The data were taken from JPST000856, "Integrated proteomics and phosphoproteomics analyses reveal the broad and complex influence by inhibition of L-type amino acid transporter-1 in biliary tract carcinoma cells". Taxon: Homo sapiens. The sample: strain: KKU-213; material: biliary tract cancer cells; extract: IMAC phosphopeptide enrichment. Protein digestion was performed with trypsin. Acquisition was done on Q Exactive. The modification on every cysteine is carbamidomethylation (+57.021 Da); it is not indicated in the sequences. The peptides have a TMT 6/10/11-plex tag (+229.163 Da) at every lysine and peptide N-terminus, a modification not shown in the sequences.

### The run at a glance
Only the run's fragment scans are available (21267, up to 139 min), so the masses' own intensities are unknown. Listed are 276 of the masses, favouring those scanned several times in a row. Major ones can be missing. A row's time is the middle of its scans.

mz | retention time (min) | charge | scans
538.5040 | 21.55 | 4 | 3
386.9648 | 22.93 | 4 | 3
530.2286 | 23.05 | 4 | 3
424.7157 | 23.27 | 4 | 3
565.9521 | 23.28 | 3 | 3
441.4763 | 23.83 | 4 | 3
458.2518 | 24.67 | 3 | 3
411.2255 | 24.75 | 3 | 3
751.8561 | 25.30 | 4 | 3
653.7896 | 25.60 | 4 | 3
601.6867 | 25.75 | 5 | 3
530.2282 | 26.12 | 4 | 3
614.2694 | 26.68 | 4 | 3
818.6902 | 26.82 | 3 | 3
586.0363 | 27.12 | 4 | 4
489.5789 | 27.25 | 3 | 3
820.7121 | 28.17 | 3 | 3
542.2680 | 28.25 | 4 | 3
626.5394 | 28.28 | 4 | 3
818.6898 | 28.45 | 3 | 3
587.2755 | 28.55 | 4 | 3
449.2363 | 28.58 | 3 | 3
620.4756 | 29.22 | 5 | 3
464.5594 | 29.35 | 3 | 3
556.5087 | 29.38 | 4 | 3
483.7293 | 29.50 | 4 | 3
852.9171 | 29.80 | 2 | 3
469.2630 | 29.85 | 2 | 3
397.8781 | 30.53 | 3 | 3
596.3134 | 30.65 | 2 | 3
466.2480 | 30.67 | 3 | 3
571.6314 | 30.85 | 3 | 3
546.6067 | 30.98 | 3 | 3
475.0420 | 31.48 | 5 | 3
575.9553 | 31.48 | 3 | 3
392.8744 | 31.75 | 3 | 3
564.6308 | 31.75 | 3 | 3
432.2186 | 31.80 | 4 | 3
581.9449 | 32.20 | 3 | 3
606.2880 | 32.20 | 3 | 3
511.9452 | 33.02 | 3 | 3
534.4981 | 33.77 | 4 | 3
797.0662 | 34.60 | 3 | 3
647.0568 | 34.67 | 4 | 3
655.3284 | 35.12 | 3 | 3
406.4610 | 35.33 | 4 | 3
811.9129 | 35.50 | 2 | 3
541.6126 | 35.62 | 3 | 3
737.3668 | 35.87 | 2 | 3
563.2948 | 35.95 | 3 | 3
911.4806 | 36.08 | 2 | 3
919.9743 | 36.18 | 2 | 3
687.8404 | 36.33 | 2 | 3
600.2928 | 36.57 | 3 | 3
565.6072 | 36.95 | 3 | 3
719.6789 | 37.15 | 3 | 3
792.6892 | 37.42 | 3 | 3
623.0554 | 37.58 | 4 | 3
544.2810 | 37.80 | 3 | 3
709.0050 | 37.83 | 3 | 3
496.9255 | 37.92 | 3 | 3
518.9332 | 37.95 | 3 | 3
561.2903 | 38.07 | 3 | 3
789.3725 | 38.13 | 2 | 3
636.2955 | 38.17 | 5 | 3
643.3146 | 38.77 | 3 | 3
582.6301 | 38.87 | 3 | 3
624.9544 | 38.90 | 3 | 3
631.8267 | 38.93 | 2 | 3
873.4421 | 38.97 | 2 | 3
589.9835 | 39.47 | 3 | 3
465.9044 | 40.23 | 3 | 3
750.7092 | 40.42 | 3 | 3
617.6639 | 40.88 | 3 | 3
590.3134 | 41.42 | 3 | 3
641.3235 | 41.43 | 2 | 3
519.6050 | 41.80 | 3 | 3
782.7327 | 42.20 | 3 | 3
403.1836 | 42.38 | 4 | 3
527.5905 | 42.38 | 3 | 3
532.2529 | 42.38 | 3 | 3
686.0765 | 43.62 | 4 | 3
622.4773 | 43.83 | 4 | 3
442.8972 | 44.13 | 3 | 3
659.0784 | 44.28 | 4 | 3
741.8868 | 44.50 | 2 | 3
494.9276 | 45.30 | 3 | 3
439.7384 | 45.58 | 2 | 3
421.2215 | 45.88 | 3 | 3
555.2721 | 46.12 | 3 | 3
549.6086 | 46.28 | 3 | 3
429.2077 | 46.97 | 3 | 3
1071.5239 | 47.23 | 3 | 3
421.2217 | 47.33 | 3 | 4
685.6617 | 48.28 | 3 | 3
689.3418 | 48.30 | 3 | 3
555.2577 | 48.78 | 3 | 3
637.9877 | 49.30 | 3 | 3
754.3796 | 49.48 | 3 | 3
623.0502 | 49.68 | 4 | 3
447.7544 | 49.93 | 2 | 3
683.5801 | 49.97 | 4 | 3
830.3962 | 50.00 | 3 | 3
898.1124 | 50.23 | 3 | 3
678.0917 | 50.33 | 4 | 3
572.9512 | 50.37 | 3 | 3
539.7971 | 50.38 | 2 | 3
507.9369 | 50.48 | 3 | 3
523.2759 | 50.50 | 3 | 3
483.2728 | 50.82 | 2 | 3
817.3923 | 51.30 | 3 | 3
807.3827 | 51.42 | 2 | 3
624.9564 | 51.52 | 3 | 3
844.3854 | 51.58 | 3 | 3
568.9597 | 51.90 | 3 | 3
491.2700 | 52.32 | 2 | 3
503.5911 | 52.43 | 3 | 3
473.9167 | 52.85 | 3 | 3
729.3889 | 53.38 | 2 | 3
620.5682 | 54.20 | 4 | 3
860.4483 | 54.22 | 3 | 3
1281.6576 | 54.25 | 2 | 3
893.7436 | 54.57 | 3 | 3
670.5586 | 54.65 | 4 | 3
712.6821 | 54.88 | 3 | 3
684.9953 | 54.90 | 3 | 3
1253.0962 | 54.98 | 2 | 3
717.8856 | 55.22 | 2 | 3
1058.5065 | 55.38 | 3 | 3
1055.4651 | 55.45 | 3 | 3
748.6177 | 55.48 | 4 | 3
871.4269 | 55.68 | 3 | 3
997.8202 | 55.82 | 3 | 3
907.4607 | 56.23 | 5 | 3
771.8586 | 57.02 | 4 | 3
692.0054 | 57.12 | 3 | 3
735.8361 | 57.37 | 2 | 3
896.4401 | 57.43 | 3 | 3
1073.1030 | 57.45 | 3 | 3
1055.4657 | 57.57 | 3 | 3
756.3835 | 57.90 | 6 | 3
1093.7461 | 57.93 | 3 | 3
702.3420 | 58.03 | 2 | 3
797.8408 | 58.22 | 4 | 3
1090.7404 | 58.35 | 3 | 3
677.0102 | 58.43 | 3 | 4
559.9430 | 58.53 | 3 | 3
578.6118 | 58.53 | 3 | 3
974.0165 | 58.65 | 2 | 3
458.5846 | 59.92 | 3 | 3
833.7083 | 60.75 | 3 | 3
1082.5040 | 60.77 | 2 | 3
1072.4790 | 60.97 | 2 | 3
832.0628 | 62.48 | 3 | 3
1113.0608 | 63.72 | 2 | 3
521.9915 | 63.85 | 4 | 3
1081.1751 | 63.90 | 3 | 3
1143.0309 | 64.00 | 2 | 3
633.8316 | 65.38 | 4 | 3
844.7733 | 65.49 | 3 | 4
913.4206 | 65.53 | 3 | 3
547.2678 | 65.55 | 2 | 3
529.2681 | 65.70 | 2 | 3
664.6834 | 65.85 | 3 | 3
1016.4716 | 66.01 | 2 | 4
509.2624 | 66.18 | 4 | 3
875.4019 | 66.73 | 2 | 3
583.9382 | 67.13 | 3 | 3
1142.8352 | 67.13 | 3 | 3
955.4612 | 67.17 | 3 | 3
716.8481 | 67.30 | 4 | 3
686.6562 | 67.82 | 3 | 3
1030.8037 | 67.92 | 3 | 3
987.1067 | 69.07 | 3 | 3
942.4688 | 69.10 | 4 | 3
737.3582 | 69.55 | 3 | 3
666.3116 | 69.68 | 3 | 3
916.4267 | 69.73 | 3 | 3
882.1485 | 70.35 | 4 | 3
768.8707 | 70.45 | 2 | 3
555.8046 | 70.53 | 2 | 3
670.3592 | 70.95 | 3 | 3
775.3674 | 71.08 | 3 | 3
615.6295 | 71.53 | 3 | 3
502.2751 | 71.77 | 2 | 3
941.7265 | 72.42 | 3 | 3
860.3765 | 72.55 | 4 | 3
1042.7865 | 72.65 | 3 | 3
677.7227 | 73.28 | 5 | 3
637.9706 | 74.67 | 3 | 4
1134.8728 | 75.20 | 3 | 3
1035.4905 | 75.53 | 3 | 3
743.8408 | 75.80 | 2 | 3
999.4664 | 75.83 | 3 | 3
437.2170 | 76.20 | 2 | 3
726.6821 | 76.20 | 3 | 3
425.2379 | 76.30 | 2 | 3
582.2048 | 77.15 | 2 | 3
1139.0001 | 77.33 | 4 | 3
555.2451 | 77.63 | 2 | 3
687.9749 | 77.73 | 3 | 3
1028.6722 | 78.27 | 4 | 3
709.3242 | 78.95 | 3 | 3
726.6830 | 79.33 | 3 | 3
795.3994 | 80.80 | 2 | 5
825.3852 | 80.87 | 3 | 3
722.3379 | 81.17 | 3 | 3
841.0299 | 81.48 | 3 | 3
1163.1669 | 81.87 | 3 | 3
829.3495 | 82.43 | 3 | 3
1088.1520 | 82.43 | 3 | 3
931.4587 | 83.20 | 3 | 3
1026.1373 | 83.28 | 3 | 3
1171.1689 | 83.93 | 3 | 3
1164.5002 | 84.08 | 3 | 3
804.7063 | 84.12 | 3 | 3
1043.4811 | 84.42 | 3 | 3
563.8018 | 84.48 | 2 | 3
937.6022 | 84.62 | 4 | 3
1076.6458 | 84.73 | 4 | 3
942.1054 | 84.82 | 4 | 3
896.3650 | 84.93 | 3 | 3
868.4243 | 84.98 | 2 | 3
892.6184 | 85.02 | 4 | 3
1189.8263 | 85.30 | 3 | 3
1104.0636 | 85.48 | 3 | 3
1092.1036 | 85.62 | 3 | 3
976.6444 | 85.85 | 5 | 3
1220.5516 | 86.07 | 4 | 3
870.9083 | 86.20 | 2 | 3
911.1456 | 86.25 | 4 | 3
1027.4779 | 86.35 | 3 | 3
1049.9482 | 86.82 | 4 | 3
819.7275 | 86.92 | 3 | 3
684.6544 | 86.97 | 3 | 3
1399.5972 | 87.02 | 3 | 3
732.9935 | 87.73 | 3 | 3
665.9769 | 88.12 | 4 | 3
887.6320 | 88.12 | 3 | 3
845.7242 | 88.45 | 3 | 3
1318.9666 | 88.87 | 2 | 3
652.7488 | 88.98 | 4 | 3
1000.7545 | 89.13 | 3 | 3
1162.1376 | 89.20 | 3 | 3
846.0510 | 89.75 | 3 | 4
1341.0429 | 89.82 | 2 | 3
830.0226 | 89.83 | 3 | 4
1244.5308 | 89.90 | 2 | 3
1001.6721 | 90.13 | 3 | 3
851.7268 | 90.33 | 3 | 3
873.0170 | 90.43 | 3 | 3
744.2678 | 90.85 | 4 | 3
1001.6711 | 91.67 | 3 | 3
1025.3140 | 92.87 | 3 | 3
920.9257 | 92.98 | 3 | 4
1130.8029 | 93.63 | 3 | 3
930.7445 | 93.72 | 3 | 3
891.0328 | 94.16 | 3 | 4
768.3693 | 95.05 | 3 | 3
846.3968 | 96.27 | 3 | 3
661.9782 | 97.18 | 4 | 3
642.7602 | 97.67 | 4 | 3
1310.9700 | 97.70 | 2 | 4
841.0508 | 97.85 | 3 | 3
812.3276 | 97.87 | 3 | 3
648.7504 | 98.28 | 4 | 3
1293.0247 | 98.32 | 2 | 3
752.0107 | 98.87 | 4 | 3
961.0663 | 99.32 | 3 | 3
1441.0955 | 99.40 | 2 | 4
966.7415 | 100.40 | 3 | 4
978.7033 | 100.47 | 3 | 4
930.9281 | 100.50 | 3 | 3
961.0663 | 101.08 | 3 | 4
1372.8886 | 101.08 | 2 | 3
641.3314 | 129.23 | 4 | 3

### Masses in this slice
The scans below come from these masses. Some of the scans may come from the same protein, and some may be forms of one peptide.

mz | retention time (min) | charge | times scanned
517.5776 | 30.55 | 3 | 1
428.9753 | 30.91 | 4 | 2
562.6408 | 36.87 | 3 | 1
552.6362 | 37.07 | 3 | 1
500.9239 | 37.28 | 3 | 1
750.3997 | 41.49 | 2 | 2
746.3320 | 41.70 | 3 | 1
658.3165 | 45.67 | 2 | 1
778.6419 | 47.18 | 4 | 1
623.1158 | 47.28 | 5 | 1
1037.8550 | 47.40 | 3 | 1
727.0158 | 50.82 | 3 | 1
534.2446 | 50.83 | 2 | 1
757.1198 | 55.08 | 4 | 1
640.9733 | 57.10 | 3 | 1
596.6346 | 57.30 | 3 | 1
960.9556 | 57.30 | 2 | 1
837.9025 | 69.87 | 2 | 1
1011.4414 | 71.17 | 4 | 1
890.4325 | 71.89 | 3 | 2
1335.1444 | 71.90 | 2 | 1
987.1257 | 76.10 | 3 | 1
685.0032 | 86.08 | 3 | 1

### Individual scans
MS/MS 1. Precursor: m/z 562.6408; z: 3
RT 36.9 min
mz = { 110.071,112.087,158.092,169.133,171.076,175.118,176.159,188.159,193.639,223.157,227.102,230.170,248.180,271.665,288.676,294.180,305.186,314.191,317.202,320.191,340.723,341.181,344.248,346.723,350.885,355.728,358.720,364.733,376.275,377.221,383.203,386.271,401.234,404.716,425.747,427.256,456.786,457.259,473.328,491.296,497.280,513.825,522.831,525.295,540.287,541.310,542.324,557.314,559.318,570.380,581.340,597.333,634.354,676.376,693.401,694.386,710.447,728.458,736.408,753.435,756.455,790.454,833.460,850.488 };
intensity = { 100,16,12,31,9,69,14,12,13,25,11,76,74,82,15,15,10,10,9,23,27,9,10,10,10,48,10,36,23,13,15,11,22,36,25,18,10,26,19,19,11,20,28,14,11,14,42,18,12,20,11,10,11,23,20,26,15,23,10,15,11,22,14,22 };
Assigned peaks: {"y1": 175.118, "y4": 557.314, "y6": 753.435, "y6++": 377.221, "y7": 850.488, "y7++": 425.747, "b1": 386.271, "b1++": 193.639, "y1-NH3": 158.092, "y2-NH3": 314.191, "y4-NH3": 540.287, "y6-NH3": 736.408, "y7-NH3": 833.460, "b3-H3PO4": 542.324, "b3-H3PO4++": 271.665, "b4-H3PO4++": 320.191, "int. PVP": 294.180, "int. PER": 383.203, "int. PPVPER": 676.376, "immonium R-NH3": 112.087, "whole tag": 230.170}
Top candidate: RSS(ph)PVPPVPERR
Probability: 0.90
Also possible: RS(ph)SPVPPVPERR, probability 0.05
Too few site-determining ions to place the modification firmly.

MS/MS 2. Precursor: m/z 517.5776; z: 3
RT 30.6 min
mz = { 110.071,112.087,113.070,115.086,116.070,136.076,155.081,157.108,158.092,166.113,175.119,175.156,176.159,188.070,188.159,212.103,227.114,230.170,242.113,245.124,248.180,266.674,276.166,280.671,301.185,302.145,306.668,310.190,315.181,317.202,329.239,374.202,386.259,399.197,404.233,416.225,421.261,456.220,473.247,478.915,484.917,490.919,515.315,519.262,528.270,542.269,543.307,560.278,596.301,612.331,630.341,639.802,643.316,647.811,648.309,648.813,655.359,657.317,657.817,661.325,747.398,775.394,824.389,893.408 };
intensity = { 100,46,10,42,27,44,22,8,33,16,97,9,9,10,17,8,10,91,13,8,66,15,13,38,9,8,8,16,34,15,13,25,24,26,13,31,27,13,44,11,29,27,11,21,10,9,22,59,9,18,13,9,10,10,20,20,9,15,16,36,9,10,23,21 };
Assigned peaks: {"y1": 175.119, "y4": 416.225, "y5": 473.247, "y6": 560.278, "y7": 661.325, "y8": 824.389, "b1": 317.202, "b2": 404.233, "b3++": 280.671, "y1-H2O": 157.108, "y1-NH3": 158.092, "y2-NH3": 245.124, "y3-NH3": 302.145, "y4-NH3": 399.197, "y5-NH3": 456.220, "y6-H2O": 542.269, "y7-H2O": 643.316, "y9-H3PO4": 893.408, "b3-NH3": 543.307, "b4-H3PO4++": 315.181, "b8-H3PO4++": 519.262, "b10-H3PO4++": 596.301, "parent-H3PO4+++": 484.917, "int. GP": 155.081, "int. GPG": 212.103, "int. SGP": 242.113, "immonium R-NH3": 112.087, "immonium Y": 136.076, "whole tag": 230.170}
Top candidate: SSRS(ph)YTSGPGSR
Probability: 0.99

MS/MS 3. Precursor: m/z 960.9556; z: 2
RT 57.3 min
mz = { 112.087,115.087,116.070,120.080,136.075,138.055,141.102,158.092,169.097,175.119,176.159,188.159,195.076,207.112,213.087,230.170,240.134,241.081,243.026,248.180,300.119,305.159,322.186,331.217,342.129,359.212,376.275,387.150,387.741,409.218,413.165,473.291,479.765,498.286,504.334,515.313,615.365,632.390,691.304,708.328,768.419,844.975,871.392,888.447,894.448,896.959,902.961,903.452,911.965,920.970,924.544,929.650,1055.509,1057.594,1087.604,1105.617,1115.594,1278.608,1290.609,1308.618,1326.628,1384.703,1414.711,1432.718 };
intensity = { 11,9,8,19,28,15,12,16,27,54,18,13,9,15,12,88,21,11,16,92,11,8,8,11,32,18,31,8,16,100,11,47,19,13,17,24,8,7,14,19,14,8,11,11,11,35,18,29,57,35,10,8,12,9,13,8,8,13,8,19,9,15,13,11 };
Assigned peaks: {"y1": 175.119, "y2": 322.186, "y3": 409.218, "y6": 708.328, "y7": 871.392, "y9": 1055.509, "b1": 359.212, "b2": 515.313, "y1-NH3": 158.092, "y2-NH3": 305.159, "y6-NH3": 691.304, "y12-H3PO4": 1308.618, "b2-NH3": 498.286, "b5-H3PO4": 768.419, "b8-H3PO4": 1115.594, "b11-H3PO4": 1414.711, "a1": 331.217, "parent-H3PO4++": 911.965, "int. PSD": 300.119, "int. PSDS": 387.150, "immonium R-NH3": 112.087, "immonium F": 120.080, "immonium Y": 136.075, "whole tag": 230.170}
Top candidate: ERPSS(ph)AIYPSDSFR
Probability: 0.70
Also possible: ERPS(ph)SAIYPSDSFR, probability 0.30
Too few site-determining ions to place the modification firmly.

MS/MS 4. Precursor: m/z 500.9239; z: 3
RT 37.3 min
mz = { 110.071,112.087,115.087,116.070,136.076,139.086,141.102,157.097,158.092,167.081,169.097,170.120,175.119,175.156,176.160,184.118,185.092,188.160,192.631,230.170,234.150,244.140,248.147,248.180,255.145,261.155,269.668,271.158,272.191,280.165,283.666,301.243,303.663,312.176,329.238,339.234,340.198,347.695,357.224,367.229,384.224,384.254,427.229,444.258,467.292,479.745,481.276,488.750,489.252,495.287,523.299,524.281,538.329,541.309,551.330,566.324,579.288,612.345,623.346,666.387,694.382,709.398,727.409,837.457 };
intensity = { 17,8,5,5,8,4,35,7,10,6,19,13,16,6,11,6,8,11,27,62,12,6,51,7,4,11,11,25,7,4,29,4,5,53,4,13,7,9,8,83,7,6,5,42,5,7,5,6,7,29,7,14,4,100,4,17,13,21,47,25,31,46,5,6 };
Assigned peaks: {"y1": 175.119, "b1": 367.229, "b1++": 184.118, "b2": 495.287, "b2++": 248.147, "b3": 566.324, "b3++": 283.666, "b4": 623.346, "b4++": 312.176, "b5": 694.382, "b5++": 347.695, "y1-NH3": 158.092, "y2-H3PO4": 244.140, "y3-H3PO4": 357.224, "y4-H3PO4": 444.258, "y5-H3PO4": 541.309, "y5-H3PO4++": 271.158, "y6-H3PO4": 612.345, "y7-H3PO4": 709.398, "y9-H3PO4": 837.457, "b4-NH3++": 303.663, "a1": 339.234, "a2": 467.292, "a3": 538.329, "a5": 666.387, "int. AP-CO": 141.102, "int. PS-CO": 157.097, "int. PS-H2O": 167.081, "int. AP": 169.097, "int. PS": 185.092, "immonium H": 110.071, "immonium R-NH3": 112.087, "whole tag": 230.170}
Top candidate: HQAGAPAPSLS(ph)R
Probability: 0.95

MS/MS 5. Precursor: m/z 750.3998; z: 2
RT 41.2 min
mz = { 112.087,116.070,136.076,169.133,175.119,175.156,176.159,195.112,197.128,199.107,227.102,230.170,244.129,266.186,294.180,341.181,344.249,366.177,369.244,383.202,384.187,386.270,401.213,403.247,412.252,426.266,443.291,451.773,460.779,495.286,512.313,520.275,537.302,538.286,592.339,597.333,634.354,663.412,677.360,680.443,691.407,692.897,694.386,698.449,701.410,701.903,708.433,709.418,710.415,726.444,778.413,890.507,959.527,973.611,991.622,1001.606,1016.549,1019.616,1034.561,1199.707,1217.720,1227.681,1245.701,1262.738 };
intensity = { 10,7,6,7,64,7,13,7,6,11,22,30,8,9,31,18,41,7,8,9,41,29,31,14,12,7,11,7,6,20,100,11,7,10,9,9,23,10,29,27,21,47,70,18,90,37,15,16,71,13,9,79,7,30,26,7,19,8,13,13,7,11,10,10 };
Assigned peaks: {"y1": 175.119, "y3": 401.213, "y5": 597.333, "y6": 694.386, "y8": 890.507, "b1": 386.270, "b2": 443.291, "y3-H2O": 383.202, "y3-NH3": 384.187, "y6-NH3": 677.360, "y9-H3PO4": 959.527, "y10-H3PO4": 1016.549, "b2-NH3": 426.266, "b3-H3PO4": 512.313, "b5-H3PO4": 708.433, "b6-H3PO4++": 403.247, "b7-H3PO4++": 451.773, "b8-H3PO4": 1001.606, "parent-H3PO4++": 701.410, "int. PV-CO": 169.133, "int. PP": 195.112, "int. PV": 197.128, "int. PE-CO": 199.107, "int. PE": 227.102, "int. PVP": 294.180, "int. PPVPE": 520.275, "immonium R-NH3": 112.087, "whole tag": 230.170}
Top candidate: RGS(ph)PVPPVPER
Probability: 0.99

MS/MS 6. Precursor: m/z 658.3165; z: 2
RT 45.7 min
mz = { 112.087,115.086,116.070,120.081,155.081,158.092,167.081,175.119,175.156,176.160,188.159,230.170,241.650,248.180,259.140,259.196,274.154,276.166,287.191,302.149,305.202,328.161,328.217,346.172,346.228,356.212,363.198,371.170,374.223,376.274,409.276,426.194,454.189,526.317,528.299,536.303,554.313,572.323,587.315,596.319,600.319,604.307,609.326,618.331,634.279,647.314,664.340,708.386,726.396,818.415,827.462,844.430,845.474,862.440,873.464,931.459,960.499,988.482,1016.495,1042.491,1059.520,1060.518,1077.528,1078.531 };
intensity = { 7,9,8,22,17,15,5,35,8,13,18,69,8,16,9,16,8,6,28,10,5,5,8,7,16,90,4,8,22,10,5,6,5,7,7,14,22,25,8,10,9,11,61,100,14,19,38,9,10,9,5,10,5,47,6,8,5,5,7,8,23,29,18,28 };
Assigned peaks: {"y1": 175.119, "y2": 276.166, "y3": 363.198, "y6": 664.340, "y8": 862.440, "b1": 287.191, "b2": 454.189, "y1-NH3": 158.092, "y2-NH3": 259.140, "y3-NH3": 346.172, "y6-NH3": 647.314, "y8-H2O": 844.430, "y9-H3PO4": 931.459, "b2-H3PO4": 356.212, "b4-H3PO4": 554.313, "b4-H2O": 634.279, "b6-H3PO4": 708.386, "a1": 259.196, "a2": 426.194, "parent-H3PO4++": 609.326, "int. PG": 155.081, "int. PGF": 302.149, "immonium R-NH3": 112.087, "immonium F": 120.081, "whole tag": 230.170}
Top candidate: GS(ph)PTPGFSTR
Probability: 0.99

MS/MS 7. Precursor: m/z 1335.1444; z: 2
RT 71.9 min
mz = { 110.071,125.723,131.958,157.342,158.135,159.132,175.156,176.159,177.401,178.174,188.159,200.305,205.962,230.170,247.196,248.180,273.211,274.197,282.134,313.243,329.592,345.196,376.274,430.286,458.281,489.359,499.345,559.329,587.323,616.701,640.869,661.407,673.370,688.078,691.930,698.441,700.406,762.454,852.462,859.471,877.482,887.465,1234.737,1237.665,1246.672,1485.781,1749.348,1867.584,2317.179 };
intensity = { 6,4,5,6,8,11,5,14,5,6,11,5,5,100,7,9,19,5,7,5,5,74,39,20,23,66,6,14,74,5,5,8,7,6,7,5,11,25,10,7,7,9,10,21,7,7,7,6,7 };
Assigned peaks: {"y1": 376.274, "y2": 489.359, "y4": 661.407, "y5": 762.454, "y6": 877.482, "y7": 1234.737, "b1": 345.196, "b2": 458.281, "b3": 587.323, "b4": 700.406, "y6-H2O": 859.471, "a2": 430.286, "a3": 559.329, "whole tag": 230.170}
Top candidate: DIEIS(ph)T(ph)EEEKDTGDLK
Probability: 0.99

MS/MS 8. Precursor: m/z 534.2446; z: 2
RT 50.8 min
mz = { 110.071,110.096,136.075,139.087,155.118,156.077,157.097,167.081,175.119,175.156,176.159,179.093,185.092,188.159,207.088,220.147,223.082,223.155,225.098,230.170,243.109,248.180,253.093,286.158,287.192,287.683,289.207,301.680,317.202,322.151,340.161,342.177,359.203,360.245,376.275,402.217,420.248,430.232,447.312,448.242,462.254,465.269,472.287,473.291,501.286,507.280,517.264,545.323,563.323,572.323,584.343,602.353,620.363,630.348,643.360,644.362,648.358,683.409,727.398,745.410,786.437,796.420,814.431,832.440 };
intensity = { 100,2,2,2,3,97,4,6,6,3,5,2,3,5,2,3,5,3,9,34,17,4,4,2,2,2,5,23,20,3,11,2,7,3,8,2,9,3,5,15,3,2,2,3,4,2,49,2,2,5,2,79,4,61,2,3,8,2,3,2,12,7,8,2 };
Assigned peaks: {"y1": 156.077, "y2": 243.109, "y3": 340.161, "b1": 317.202, "b2": 448.242, "y2-H2O": 225.098, "y3-H2O": 322.151, "b2-H2O": 430.232, "b3-H3PO4": 517.264, "b4-H3PO4": 630.348, "b5-H3PO4": 727.398, "b6-H3PO4": 814.431, "a1": 289.207, "a2": 420.248, "int. PS-CO": 157.097, "int. PS-H2O": 167.081, "int. PS": 185.092, "immonium H": 110.071, "whole tag": 230.170}
Top candidate: SMS(ph)LPSH
Probability: 0.98

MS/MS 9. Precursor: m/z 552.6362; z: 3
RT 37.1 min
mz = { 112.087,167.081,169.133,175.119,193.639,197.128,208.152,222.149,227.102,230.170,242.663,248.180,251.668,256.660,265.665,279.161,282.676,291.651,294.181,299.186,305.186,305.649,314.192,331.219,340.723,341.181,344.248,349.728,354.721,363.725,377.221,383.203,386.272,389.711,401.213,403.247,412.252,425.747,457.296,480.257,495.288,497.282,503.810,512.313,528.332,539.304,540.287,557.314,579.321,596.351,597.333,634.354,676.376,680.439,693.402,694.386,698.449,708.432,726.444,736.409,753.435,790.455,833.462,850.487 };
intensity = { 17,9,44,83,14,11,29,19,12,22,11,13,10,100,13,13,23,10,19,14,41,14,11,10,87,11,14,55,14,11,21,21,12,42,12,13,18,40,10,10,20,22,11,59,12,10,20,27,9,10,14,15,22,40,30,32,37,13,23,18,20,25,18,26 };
Against scan 5, the neutral mass is about 156.10 Da heavier. Recurring here: scan 5's b1 and y1. Moved by the same mass: scan 5's y3 to 557.314 (y4 here), y5 to 753.435 (y6 here), y6 to 850.487 (y7 here).
Assigned peaks: {"y1": 175.119, "y2": 331.219, "y4": 557.314, "y4++": 279.161, "y6": 753.435, "y6++": 377.221, "y7": 850.487, "y7++": 425.747, "b1": 386.272, "b1++": 193.639, "b2++": 222.149, "b3++": 305.649, "y2-NH3": 314.192, "y4-H2O": 539.304, "y4-NH3": 540.287, "y6-NH3": 736.409, "y7-NH3": 833.462, "b3-H3PO4": 512.313, "b3-H3PO4++": 256.660, "b4-H3PO4++": 305.186, "b5-H3PO4": 708.432, "b5-H3PO4++": 354.721, "b6-H3PO4++": 403.247, "int. PV-CO": 169.133, "int. PV": 197.128, "int. PE": 227.102, "int. PVP": 294.181, "int. PER": 383.203, "int. PVPER": 579.321, "int. PPVPER": 676.376, "immonium R-NH3": 112.087, "whole tag": 230.170}
Top candidate: RGS(ph)PVPPVPERR
Probability: 0.99

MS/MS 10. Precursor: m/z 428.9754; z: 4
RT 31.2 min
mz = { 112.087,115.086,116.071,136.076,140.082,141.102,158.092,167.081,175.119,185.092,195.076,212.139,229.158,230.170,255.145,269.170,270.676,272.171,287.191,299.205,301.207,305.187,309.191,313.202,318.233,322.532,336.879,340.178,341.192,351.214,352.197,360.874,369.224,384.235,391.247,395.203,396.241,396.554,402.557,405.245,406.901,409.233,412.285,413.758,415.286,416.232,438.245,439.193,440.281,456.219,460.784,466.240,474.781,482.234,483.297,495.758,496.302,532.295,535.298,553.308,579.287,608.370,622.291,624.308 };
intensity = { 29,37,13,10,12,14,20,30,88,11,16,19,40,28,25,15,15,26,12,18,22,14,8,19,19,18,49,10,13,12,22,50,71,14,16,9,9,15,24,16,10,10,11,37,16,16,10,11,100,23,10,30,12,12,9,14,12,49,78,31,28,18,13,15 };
Assigned peaks: {"y1": 175.119, "y2": 272.171, "y3": 369.224, "b1": 301.207, "b2++": 229.158, "b4++": 313.202, "b6++": 405.245, "b7++": 483.297, "b7+++": 322.532, "b8+++": 360.874, "y1-NH3": 158.092, "y2-NH3": 255.145, "y3-H2O": 351.214, "y3-NH3": 352.197, "y4-H3PO4": 438.245, "y5-H3PO4": 535.298, "y9-H3PO4++": 495.758, "b2-NH3": 440.281, "b3-NH3++": 269.170, "b4-NH3": 608.370, "b6-H2O++": 396.241, "b7-NH3++": 474.781, "b8-NH3++": 532.295, "int. PS-H2O": 167.081, "int. PS": 185.092, "int. PSR": 341.192, "int. PSRD": 456.219, "int. PAPSRD": 624.308, "immonium R-NH3": 112.087, "whole tag": 230.170}
Top candidate: ARPAPSRDPS(ph)PPR
Probability: 0.95

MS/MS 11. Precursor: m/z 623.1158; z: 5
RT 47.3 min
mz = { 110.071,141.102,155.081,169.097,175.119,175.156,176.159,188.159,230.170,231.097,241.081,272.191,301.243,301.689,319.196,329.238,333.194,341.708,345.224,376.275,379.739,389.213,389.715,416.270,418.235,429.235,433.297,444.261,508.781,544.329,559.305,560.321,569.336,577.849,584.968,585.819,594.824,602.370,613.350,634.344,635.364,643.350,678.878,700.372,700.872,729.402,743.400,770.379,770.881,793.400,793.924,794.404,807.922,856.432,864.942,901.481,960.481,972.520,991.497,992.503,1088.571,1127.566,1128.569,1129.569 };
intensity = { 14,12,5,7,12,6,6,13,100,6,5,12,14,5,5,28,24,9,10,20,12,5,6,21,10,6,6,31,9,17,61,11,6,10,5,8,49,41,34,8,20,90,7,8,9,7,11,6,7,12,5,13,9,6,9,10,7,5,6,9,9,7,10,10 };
Assigned peaks: {"y1": 376.275, "y3": 602.370, "y3++": 301.689, "y4++": 379.739, "y5++": 444.261, "y6++": 508.781, "y7++": 559.305, "y8++": 594.824, "y9++": 643.350, "y9+++": 429.235, "y10++": 700.372, "b1": 329.238, "b2": 416.270, "b3": 544.329, "y8-H2O++": 585.819, "y9-H2O++": 634.344, "b4-H3PO4": 613.350, "b7-H3PO4++": 577.849, "b8-H3PO4++": 635.364, "b9-H3PO4++": 678.878, "b10-H3PO4++": 743.400, "b11-H3PO4++": 807.922, "b12-H3PO4++": 864.942, "a1": 301.243, "int. PA-CO": 141.102, "int. PA": 169.097, "int. TE": 231.097, "int. SKD": 560.321, "whole tag": 230.170, "y10++ isotope": 700.872}
Top candidate: VSQS(ph)PSKDSEENPATEERPEK
Probability: 0.95
Also possible: VSQSPS(ph)KDSEENPATEERPEK, probability 0.05
Too few site-determining ions to place the modification firmly.

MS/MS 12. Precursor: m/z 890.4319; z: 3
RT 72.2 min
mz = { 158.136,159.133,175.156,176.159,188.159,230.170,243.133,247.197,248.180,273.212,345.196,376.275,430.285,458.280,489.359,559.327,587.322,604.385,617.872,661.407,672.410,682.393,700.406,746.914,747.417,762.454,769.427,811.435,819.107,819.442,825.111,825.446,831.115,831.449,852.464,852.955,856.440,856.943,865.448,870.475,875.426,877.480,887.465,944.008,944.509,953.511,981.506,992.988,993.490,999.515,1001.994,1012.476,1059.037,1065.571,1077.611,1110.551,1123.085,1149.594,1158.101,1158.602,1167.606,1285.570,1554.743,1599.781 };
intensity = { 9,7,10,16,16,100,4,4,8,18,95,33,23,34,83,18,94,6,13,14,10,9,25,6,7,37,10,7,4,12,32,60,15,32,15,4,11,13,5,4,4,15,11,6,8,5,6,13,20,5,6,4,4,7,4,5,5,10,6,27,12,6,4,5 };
The same neutral mass as scan 7, in a different charge state and at about the same time. Shared peaks include that scan's b2, b3, b4, y1, y2, y4, y5 and y6.
Assigned peaks: {"y1": 376.275, "y2": 489.359, "y3": 604.385, "y4": 661.407, "y5": 762.454, "y6": 877.480, "y7++": 617.872, "y8++": 682.393, "y9++": 746.914, "y10++": 811.435, "b1": 345.196, "b2": 458.280, "b3": 587.322, "b4": 700.406, "y11-H3PO4++": 852.955, "y13-H3PO4++": 992.988, "b5-H3PO4": 769.427, "a2": 430.285, "a3": 559.327, "a4": 672.410, "int. IE": 243.133, "whole tag": 230.170, "y9++ isotope": 747.417, "y13-H3PO4++ isotope": 993.490}
Top candidate: DIEIS(ph)T(ph)EEEKDTGDLK
Probability: 0.99

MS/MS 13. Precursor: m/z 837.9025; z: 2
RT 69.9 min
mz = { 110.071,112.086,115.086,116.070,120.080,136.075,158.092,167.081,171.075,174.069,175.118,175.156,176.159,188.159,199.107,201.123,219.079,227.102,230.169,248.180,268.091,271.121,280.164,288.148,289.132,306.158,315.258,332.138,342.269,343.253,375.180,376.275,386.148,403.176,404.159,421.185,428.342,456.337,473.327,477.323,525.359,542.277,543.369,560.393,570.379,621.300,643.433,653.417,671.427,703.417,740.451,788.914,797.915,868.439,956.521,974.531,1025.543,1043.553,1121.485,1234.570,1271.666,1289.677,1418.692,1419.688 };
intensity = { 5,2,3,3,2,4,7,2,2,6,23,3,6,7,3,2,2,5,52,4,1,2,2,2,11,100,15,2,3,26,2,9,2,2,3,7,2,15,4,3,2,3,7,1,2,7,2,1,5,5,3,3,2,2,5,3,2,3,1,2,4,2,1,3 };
Assigned peaks: {"y1": 175.118, "y2": 306.158, "y3": 421.185, "b1": 343.253, "b2": 456.337, "b3": 543.369, "b4": 671.427, "b7": 974.531, "y1-NH3": 158.092, "y2-H2O": 288.148, "y2-NH3": 289.132, "y3-H2O": 403.176, "y3-NH3": 404.159, "y10-H3PO4": 1121.485, "y11-H3PO4": 1234.570, "b3-H2O": 525.359, "b4-H2O": 653.417, "b5-H2O": 740.451, "b7-H2O": 956.521, "b8-H3PO4": 1043.553, "b10-H3PO4": 1271.666, "a1": 315.258, "a2": 428.342, "a4": 643.433, "parent-H3PO4++": 788.914, "int. LS": 201.123, "immonium R-NH3": 112.086, "whole tag": 230.169}
Top candidate: ILSQSTDS(ph)LN(deam)MR
Probability: 0.90

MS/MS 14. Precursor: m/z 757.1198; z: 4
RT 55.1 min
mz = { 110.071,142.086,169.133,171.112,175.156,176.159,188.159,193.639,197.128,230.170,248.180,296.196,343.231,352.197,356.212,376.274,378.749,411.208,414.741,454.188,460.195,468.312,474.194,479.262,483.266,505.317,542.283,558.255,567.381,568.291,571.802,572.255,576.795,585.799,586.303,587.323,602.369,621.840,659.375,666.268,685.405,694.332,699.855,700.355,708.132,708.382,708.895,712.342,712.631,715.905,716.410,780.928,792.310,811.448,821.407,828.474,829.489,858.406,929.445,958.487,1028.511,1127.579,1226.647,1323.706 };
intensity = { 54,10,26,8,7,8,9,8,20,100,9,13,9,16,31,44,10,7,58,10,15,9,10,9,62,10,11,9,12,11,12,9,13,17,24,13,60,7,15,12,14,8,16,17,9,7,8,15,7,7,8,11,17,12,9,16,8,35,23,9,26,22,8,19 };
Assigned peaks: {"y1": 376.274, "y2": 505.317, "y3": 602.369, "y10+++": 586.303, "b1++": 193.639, "b5": 828.474, "b5++": 414.741, "b6++": 479.262, "y4-H3PO4": 685.405, "y8-H3PO4++": 715.905, "b2-NH3": 468.312, "b3-NH3": 567.381, "b5-NH3": 811.448, "b8-H3PO4++": 542.283, "b9-H3PO4++": 585.799, "b11-H3PO4++": 699.855, "whole tag": 230.170, "b11-H3PO4++ isotope": 700.355, "y8-H3PO4++ isotope": 716.410}
Top candidate: RVVEDEGS(ph)SVEMEQKT(ph)PEK picked at isotope +1
Probability: 0.85
Also possible: RVVEDEGSS(ph)VEMEQKT(ph)PEK picked at isotope +1, probability 0.15
Too few site-determining ions to place the modification firmly.

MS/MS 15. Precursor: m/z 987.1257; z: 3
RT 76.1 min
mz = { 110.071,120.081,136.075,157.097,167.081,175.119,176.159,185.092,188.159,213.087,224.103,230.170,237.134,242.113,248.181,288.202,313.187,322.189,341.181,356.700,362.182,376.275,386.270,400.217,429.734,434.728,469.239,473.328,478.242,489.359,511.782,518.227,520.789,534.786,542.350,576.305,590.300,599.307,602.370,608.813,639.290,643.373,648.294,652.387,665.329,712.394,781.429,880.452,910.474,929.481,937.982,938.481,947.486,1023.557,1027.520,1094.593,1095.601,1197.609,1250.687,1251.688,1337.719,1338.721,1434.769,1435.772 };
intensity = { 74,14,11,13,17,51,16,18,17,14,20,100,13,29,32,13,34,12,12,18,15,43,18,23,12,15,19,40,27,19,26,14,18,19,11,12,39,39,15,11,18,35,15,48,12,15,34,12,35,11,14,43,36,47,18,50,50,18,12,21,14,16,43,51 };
Assigned peaks: {"y1": 175.119, "y2": 288.202, "y6": 652.387, "y7": 781.429, "y8": 910.474, "y9": 1023.557, "y10": 1094.593, "y12": 1250.687, "y13": 1337.719, "y14": 1434.769, "b1": 386.270, "b3": 643.373, "b3++": 322.189, "b3-H2O++": 313.187, "b4-H3PO4": 712.394, "b4-H3PO4++": 356.700, "b5-H3PO4++": 400.217, "b9-H3PO4++": 648.294, "int. PSG-H2O": 224.103, "int. PSG": 242.113, "int. PSGV": 341.181, "immonium H": 110.071, "whole tag": 230.170, "y10 isotope": 1095.601, "y12 isotope": 1251.688, "y13 isotope": 1338.721, "y14 isotope": 1435.772}
Top candidate: RQES(ph)SS(ph)SLEMPSGVALEEGAHVLR picked at isotope +1
Probability: 0.40
Also possible: RQES(ph)SSS(ph)LEMPSGVALEEGAHVLR picked at isotope +1, probability 0.35; RQES(ph)S(ph)SSLEMPSGVALEEGAHVLR picked at isotope +1, probability 0.10; RQESS(ph)S(ph)SLEMPSGVALEEGAHVLR picked at isotope +1, probability 0.05
Too few site-determining ions to place the modification firmly.

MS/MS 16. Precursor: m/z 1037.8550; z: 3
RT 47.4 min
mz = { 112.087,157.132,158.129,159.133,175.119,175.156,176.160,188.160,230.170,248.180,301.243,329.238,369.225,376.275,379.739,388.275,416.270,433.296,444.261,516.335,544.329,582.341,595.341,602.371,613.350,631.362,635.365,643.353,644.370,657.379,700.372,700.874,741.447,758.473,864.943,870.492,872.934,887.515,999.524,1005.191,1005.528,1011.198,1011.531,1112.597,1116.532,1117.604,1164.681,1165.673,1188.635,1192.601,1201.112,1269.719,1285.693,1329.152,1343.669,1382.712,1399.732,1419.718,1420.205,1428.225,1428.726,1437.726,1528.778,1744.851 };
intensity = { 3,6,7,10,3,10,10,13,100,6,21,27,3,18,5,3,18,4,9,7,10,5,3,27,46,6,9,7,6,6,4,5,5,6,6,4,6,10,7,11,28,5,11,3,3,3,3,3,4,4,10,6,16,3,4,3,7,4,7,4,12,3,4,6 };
Same neutral mass as scan 11, in a different charge state and at about the same time. Shared peaks include that scan's b2, b3, y1, y3, y4++, y5++, y9++ and y10++.
Assigned peaks: {"y1": 376.275, "y3": 602.371, "y4": 758.473, "y4++": 379.739, "y5": 887.515, "y5++": 444.261, "y7": 1117.604, "y8": 1188.635, "y9": 1285.693, "y9++": 643.353, "y10": 1399.732, "y10++": 700.372, "y11": 1528.778, "y13": 1744.851, "y13++": 872.934, "y17++": 1201.112, "b1": 329.238, "b2": 416.270, "b3": 544.329, "y4-NH3": 741.447, "y5-NH3": 870.492, "y6-NH3": 999.524, "y10-NH3": 1382.712, "y17-NH3++": 1192.601, "b4-H3PO4": 613.350, "b8-H3PO4": 1269.719, "b8-H3PO4++": 635.365, "b12-H3PO4++": 864.943, "a1": 301.243, "a2": 388.275, "a3": 516.335, "parent-H3PO4+++": 1005.191, "int. PSKD": 657.379, "immonium R-NH3": 112.087, "whole tag": 230.170, "y10++ isotope": 700.874, "parent-H3PO4+++ isotope": 1005.528}
Top candidate: VSQS(ph)PSKDSEENPATEERPEK
Probability: 0.80
Also possible: VSQSPS(ph)KDSEENPATEERPEK, probability 0.15
Too few site-determining ions to place the modification firmly.

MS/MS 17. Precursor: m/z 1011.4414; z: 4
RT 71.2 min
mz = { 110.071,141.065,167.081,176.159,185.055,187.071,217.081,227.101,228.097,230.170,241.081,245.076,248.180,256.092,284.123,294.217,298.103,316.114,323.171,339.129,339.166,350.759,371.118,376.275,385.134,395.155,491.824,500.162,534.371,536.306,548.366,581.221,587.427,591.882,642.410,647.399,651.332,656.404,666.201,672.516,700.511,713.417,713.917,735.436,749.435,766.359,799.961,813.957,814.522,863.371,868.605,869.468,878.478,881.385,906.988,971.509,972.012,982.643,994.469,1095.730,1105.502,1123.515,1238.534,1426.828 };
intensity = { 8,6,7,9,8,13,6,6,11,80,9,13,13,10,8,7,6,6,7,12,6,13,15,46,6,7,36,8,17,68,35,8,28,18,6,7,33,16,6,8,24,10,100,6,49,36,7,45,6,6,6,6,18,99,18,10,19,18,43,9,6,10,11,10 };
Assigned peaks: {"y1": 376.275, "y2": 536.306, "y3": 651.332, "y4": 766.359, "y5": 881.385, "y6": 994.469, "y7": 1123.515, "y8": 1238.534, "b1": 587.427, "b1++": 294.217, "b2": 700.511, "b2++": 350.759, "b4": 868.605, "b5": 982.643, "b5++": 491.824, "b6": 1095.730, "b6++": 548.366, "b7++": 591.882, "b8++": 656.404, "b9": 1426.828, "b9++": 713.917, "b10++": 749.435, "b11++": 813.957, "b12++": 878.478, "b13++": 906.988, "b14++": 971.509, "y5-H2O": 863.371, "y7-H2O": 1105.502, "b8-H2O++": 647.399, "b12-H2O++": 869.468, "a2": 672.516, "int. DA": 187.071, "int. SE": 217.081, "int. ED": 245.076, "int. EDA-H2O": 298.103, "int. EDA": 316.114, "whole tag": 230.170, "b14++ isotope": 972.012}
Top candidate: KLPANISEDAEEGEVS(ph)DEDS(ph)ADEIDDDCK
Probability: 0.99

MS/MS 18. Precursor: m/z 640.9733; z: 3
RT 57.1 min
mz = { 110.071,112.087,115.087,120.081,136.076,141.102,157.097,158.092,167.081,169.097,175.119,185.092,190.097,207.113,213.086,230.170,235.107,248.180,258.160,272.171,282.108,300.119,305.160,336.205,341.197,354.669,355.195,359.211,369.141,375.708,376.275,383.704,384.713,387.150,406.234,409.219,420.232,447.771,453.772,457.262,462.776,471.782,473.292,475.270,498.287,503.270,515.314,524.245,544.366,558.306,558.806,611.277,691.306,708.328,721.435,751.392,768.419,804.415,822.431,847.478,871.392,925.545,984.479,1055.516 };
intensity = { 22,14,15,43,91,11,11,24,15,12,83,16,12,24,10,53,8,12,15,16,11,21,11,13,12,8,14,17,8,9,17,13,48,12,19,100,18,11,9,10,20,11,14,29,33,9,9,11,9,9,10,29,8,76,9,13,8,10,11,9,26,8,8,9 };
Assigned peaks: {"y1": 175.119, "y3": 409.219, "y4": 524.245, "y5": 611.277, "y6": 708.328, "y6++": 354.669, "y7": 871.392, "y8": 984.479, "y9": 1055.516, "b1": 359.211, "b2": 515.314, "b2++": 258.160, "y1-NH3": 158.092, "y2-NH3": 305.160, "y6-NH3": 691.306, "b2-NH3": 498.287, "b4-H3PO4++": 341.197, "b5-H3PO4": 768.419, "b5-H3PO4++": 384.713, "b6-H3PO4++": 420.232, "b8-H3PO4++": 558.306, "int. PS-CO": 157.097, "int. PS-H2O": 167.081, "int. PS": 185.092, "int. SF-CO": 207.113, "int. SF": 235.107, "int. PSD-H2O": 282.108, "int. PSD": 300.119, "int. PSDS": 387.150, "immonium R-NH3": 112.087, "immonium F": 120.081, "immonium Y": 136.076, "whole tag": 230.170, "b8-H3PO4++ isotope": 558.806}
Top candidate: ERPS(ph)SAIYPSDSFR
Probability: 0.80
Also possible: ERPSS(ph)AIYPSDSFR, probability 0.20
Too few site-determining ions to place the modification firmly.

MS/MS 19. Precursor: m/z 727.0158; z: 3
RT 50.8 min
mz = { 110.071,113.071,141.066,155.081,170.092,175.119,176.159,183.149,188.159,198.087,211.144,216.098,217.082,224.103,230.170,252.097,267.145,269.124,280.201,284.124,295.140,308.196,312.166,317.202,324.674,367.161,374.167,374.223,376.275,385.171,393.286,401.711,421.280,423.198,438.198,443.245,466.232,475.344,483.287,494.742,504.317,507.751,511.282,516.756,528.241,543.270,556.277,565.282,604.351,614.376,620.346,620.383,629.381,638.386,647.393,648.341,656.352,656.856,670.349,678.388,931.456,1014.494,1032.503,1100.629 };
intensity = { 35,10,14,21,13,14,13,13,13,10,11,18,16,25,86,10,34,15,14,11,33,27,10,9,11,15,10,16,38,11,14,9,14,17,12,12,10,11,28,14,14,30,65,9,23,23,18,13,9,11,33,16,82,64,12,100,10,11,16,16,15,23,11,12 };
Assigned peaks: {"b1": 317.202, "b2": 374.223, "b3": 511.282, "b4": 648.341, "b4++": 324.674, "b6++": 401.711, "b7": 931.456, "b7++": 466.232, "b8": 1032.503, "b8++": 516.756, "b9++": 565.282, "b11++": 670.349, "y2-H2O": 216.098, "y2-NH3": 217.082, "y4-H2O": 374.167, "y6-H2O": 528.241, "b8-H2O": 1014.494, "b8-H2O++": 507.751, "b9-H2O++": 556.277, "a3": 483.287, "a4": 620.346, "int. PGE": 284.124, "int. PPL": 308.196, "int. PGET": 385.171, "int. PPLI": 421.280, "immonium H": 110.071, "whole tag": 230.170}
Top candidate: SGHHPGETPPLIT(ph)PGSAQS
Probability: 0.80
Also possible: SGHHPGETPPLITPGS(ph)AQS, probability 0.15; SGHHPGETPPLITPGSAQS(ph), probability 0.05
Too few site-determining ions to place the modification firmly.

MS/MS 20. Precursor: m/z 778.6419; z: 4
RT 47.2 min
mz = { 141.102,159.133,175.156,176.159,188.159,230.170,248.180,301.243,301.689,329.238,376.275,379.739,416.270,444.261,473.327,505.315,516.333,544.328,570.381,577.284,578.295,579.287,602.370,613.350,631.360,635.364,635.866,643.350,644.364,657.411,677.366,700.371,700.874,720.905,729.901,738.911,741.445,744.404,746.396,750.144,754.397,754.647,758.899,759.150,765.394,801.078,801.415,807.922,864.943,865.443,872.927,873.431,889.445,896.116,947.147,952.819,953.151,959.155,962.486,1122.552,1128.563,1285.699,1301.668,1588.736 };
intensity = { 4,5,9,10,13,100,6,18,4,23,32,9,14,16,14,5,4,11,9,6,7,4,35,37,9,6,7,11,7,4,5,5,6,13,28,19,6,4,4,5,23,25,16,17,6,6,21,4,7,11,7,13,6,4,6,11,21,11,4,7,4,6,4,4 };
The same neutral mass as scan 11, in a different charge state and at about the same time. A modification may sit on another residue here, which would move the fragments between the two sites. Shared peaks include scan 11's b3, y1, y3, y3++, y4++, y5++, y9++ and y10++.
Assigned peaks: {"y1": 376.275, "y2": 505.315, "y3": 602.370, "y3++": 301.689, "y4++": 379.739, "y5++": 444.261, "y9": 1285.699, "y9++": 643.350, "y10++": 700.371, "y13++": 872.927, "b1": 329.238, "b2": 416.270, "b3": 544.328, "b4": 631.360, "y4-NH3": 741.445, "b4-H2O": 613.350, "b8-H3PO4++": 635.364, "b11-H3PO4++": 807.922, "b12-H3PO4++": 864.943, "b17-H3PO4++": 1128.563, "a1": 301.243, "a3": 516.333, "whole tag": 230.170, "b8-H3PO4++ isotope": 635.866, "y10++ isotope": 700.874, "b12-H3PO4++ isotope": 865.443, "y13++ isotope": 873.431}
Top candidate: VSQSPS(ph)KDSEENPATEERPEK
Probability: 0.60
Also possible: VSQS(ph)PSKDSEENPATEERPEK, probability 0.30
Too few site-determining ions to place the modification firmly.

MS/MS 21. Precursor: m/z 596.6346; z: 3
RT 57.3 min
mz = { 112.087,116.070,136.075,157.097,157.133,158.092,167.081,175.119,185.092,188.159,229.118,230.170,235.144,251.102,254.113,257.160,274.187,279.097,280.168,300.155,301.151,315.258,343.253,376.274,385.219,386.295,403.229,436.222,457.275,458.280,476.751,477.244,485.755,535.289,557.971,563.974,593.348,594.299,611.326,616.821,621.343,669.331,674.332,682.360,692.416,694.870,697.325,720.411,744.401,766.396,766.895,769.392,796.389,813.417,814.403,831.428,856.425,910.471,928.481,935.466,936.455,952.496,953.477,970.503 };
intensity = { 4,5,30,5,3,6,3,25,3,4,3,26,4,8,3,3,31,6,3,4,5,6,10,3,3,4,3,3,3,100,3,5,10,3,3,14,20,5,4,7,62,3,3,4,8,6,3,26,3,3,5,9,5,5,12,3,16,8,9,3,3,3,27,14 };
Assigned peaks: {"y1": 175.119, "y2": 274.187, "y3": 403.229, "y4++": 280.168, "b1": 343.253, "b2": 458.280, "b3": 621.343, "b4": 720.411, "y1-NH3": 158.092, "y2-NH3": 257.160, "y3-H2O": 385.219, "y9-H3PO4": 970.503, "y9-H3PO4++": 485.755, "y10-H3PO4++": 535.289, "y11-H3PO4++": 616.821, "y12-H3PO4++": 674.332, "a1": 315.258, "a3": 593.348, "a4": 692.416, "parent-H3PO4+++": 563.974, "int. PS-CO": 157.097, "int. PS-H2O": 167.081, "int. PS": 185.092, "int. EV": 229.118, "int. DY-CO": 251.102, "int. DY": 279.097, "immonium R-NH3": 112.087, "immonium Y": 136.075, "whole tag": 230.170}
Top candidate: LDYVPSSAS(ph)REVR
Probability: 0.35
Also possible: LDYVPS(ph)SASREVR, probability 0.35; LDYVPSS(ph)ASREVR, probability 0.25
Too few site-determining ions to place the modification firmly.

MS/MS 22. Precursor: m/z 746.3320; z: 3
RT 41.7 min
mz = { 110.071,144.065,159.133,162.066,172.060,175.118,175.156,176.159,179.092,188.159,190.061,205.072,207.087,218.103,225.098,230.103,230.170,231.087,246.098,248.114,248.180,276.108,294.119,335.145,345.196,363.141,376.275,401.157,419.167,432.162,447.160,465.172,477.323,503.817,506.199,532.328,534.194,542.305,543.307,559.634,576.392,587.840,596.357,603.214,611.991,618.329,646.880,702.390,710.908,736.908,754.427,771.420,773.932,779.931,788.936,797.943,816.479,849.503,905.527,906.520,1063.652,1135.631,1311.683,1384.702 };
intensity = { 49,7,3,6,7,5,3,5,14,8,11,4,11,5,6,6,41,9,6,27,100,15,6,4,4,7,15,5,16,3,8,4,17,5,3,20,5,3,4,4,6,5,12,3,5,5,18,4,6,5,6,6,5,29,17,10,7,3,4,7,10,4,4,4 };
Assigned peaks: -
Top candidate: no peptide assigned

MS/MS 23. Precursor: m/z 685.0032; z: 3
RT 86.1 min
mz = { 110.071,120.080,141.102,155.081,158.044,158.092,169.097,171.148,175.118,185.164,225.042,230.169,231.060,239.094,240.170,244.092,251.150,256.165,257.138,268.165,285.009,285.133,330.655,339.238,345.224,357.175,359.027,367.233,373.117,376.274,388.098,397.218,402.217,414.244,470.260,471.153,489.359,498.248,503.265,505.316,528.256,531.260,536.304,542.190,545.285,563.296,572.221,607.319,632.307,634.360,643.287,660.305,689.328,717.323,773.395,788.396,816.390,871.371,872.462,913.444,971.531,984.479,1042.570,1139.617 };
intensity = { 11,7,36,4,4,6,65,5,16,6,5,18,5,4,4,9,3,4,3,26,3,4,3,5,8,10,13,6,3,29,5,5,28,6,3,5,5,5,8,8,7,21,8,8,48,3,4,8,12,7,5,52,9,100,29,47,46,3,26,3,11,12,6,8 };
Assigned peaks: {"y1": 175.118, "y3": 345.224, "y7": 871.371, "b2": 402.217, "b3": 531.260, "b4": 660.305, "b5": 717.323, "b6": 816.390, "b7": 913.444, "b8": 984.479, "y1-NH3": 158.092, "y4-H3PO4": 414.244, "y5-H3PO4": 545.285, "y7-H3PO4": 773.395, "y8-H3PO4": 872.462, "y9-H3PO4": 971.531, "y10-H3PO4": 1042.570, "y11-H3PO4": 1139.617, "a3": 503.265, "a4": 632.307, "a5": 689.328, "a6": 788.396, "int. PA-CO": 141.102, "int. PA": 169.097, "int. VPA": 268.165, "int. VPAV": 367.233, "whole tag": 230.169}
Top candidate: GDEEGVPAVVIDMS(ph)GLR
Probability: 0.99

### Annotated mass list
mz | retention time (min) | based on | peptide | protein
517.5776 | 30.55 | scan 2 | SSRS(ph)YTSGPGSR | KRT8 (or a close relative)
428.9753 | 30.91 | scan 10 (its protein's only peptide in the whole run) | ARPAPSRDPS(ph)PPR | NOM1 (rests on one peptide)
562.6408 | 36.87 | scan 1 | RSS(ph)PVPPVPERR (site uncertain) | FAM83H
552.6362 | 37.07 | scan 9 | RGS(ph)PVPPVPERR | FAM83H
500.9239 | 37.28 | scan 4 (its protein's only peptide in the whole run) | HQAGAPAPSLS(ph)R | CHD8 (rests on one peptide)
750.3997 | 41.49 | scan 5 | RGS(ph)PVPPVPER | FAM83H
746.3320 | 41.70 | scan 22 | unknown | -
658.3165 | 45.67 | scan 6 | GS(ph)PTPGFSTR | FAM83H
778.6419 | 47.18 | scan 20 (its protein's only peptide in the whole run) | VSQSPS(ph)KDSEENPATEERPEK (site uncertain) | STX18 (rests on one peptide)
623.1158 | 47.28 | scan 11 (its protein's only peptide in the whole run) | VSQS(ph)PSKDSEENPATEERPEK (site uncertain) | STX18 (rests on one peptide)
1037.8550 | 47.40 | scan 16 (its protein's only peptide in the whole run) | VSQS(ph)PSKDSEENPATEERPEK (site uncertain) | STX18 (rests on one peptide)
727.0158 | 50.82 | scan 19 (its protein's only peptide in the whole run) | SGHHPGETPPLIT(ph)PGSAQS (site uncertain) | FXYD3 (rests on one peptide)
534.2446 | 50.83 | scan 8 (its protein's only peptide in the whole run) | SMS(ph)LPSH | PRRG4 (rests on one peptide)
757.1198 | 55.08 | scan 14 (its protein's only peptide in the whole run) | RVVEDEGS(ph)SVEMEQKT(ph)PEK picked at isotope +1 (site uncertain) | CCDC82 (rests on one peptide)
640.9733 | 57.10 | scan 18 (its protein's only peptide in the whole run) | ERPS(ph)SAIYPSDSFR (site uncertain) | ARHGEF2 (rests on one peptide)
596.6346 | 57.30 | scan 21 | LDYVPSSAS(ph)REVR (site uncertain) | FAM83H
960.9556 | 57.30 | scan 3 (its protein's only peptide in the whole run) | ERPSS(ph)AIYPSDSFR (site uncertain) | ARHGEF2 (rests on one peptide)
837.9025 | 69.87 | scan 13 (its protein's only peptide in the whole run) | ILSQSTDS(ph)LN(deam)MR | ARHGEF2 (rests on one peptide)
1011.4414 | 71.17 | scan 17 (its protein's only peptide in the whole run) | KLPANISEDAEEGEVS(ph)DEDS(ph)ADEIDDDCK | PLCH2 (rests on one peptide)
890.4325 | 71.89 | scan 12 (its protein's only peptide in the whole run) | DIEIS(ph)T(ph)EEEKDTGDLK | LARP7 (rests on one peptide)
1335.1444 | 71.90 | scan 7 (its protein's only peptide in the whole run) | DIEIS(ph)T(ph)EEEKDTGDLK | LARP7 (rests on one peptide)
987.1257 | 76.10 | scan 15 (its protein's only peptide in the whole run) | RQES(ph)SS(ph)SLEMPSGVALEEGAHVLR picked at isotope +1 (site uncertain) | TRAPPC10 (rests on one peptide)
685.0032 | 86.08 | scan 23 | GDEEGVPAVVIDMS(ph)GLR | LCP1

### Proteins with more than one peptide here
- Scans 1, 5, 6, 9 and 21: 5 peptides of Protein FAM83H (FAM83H, Q6ZRV2). These scans cover residues 508-520, 880-889 and 912-934 of its 1179 residues.
- Scans 3, 13 and 18: 2 peptides of Rho guanine nucleotide exchange factor 2 (ARHGEF2, Q92974). These scans cover residues 118-131 and 170-181 of its 986 residues.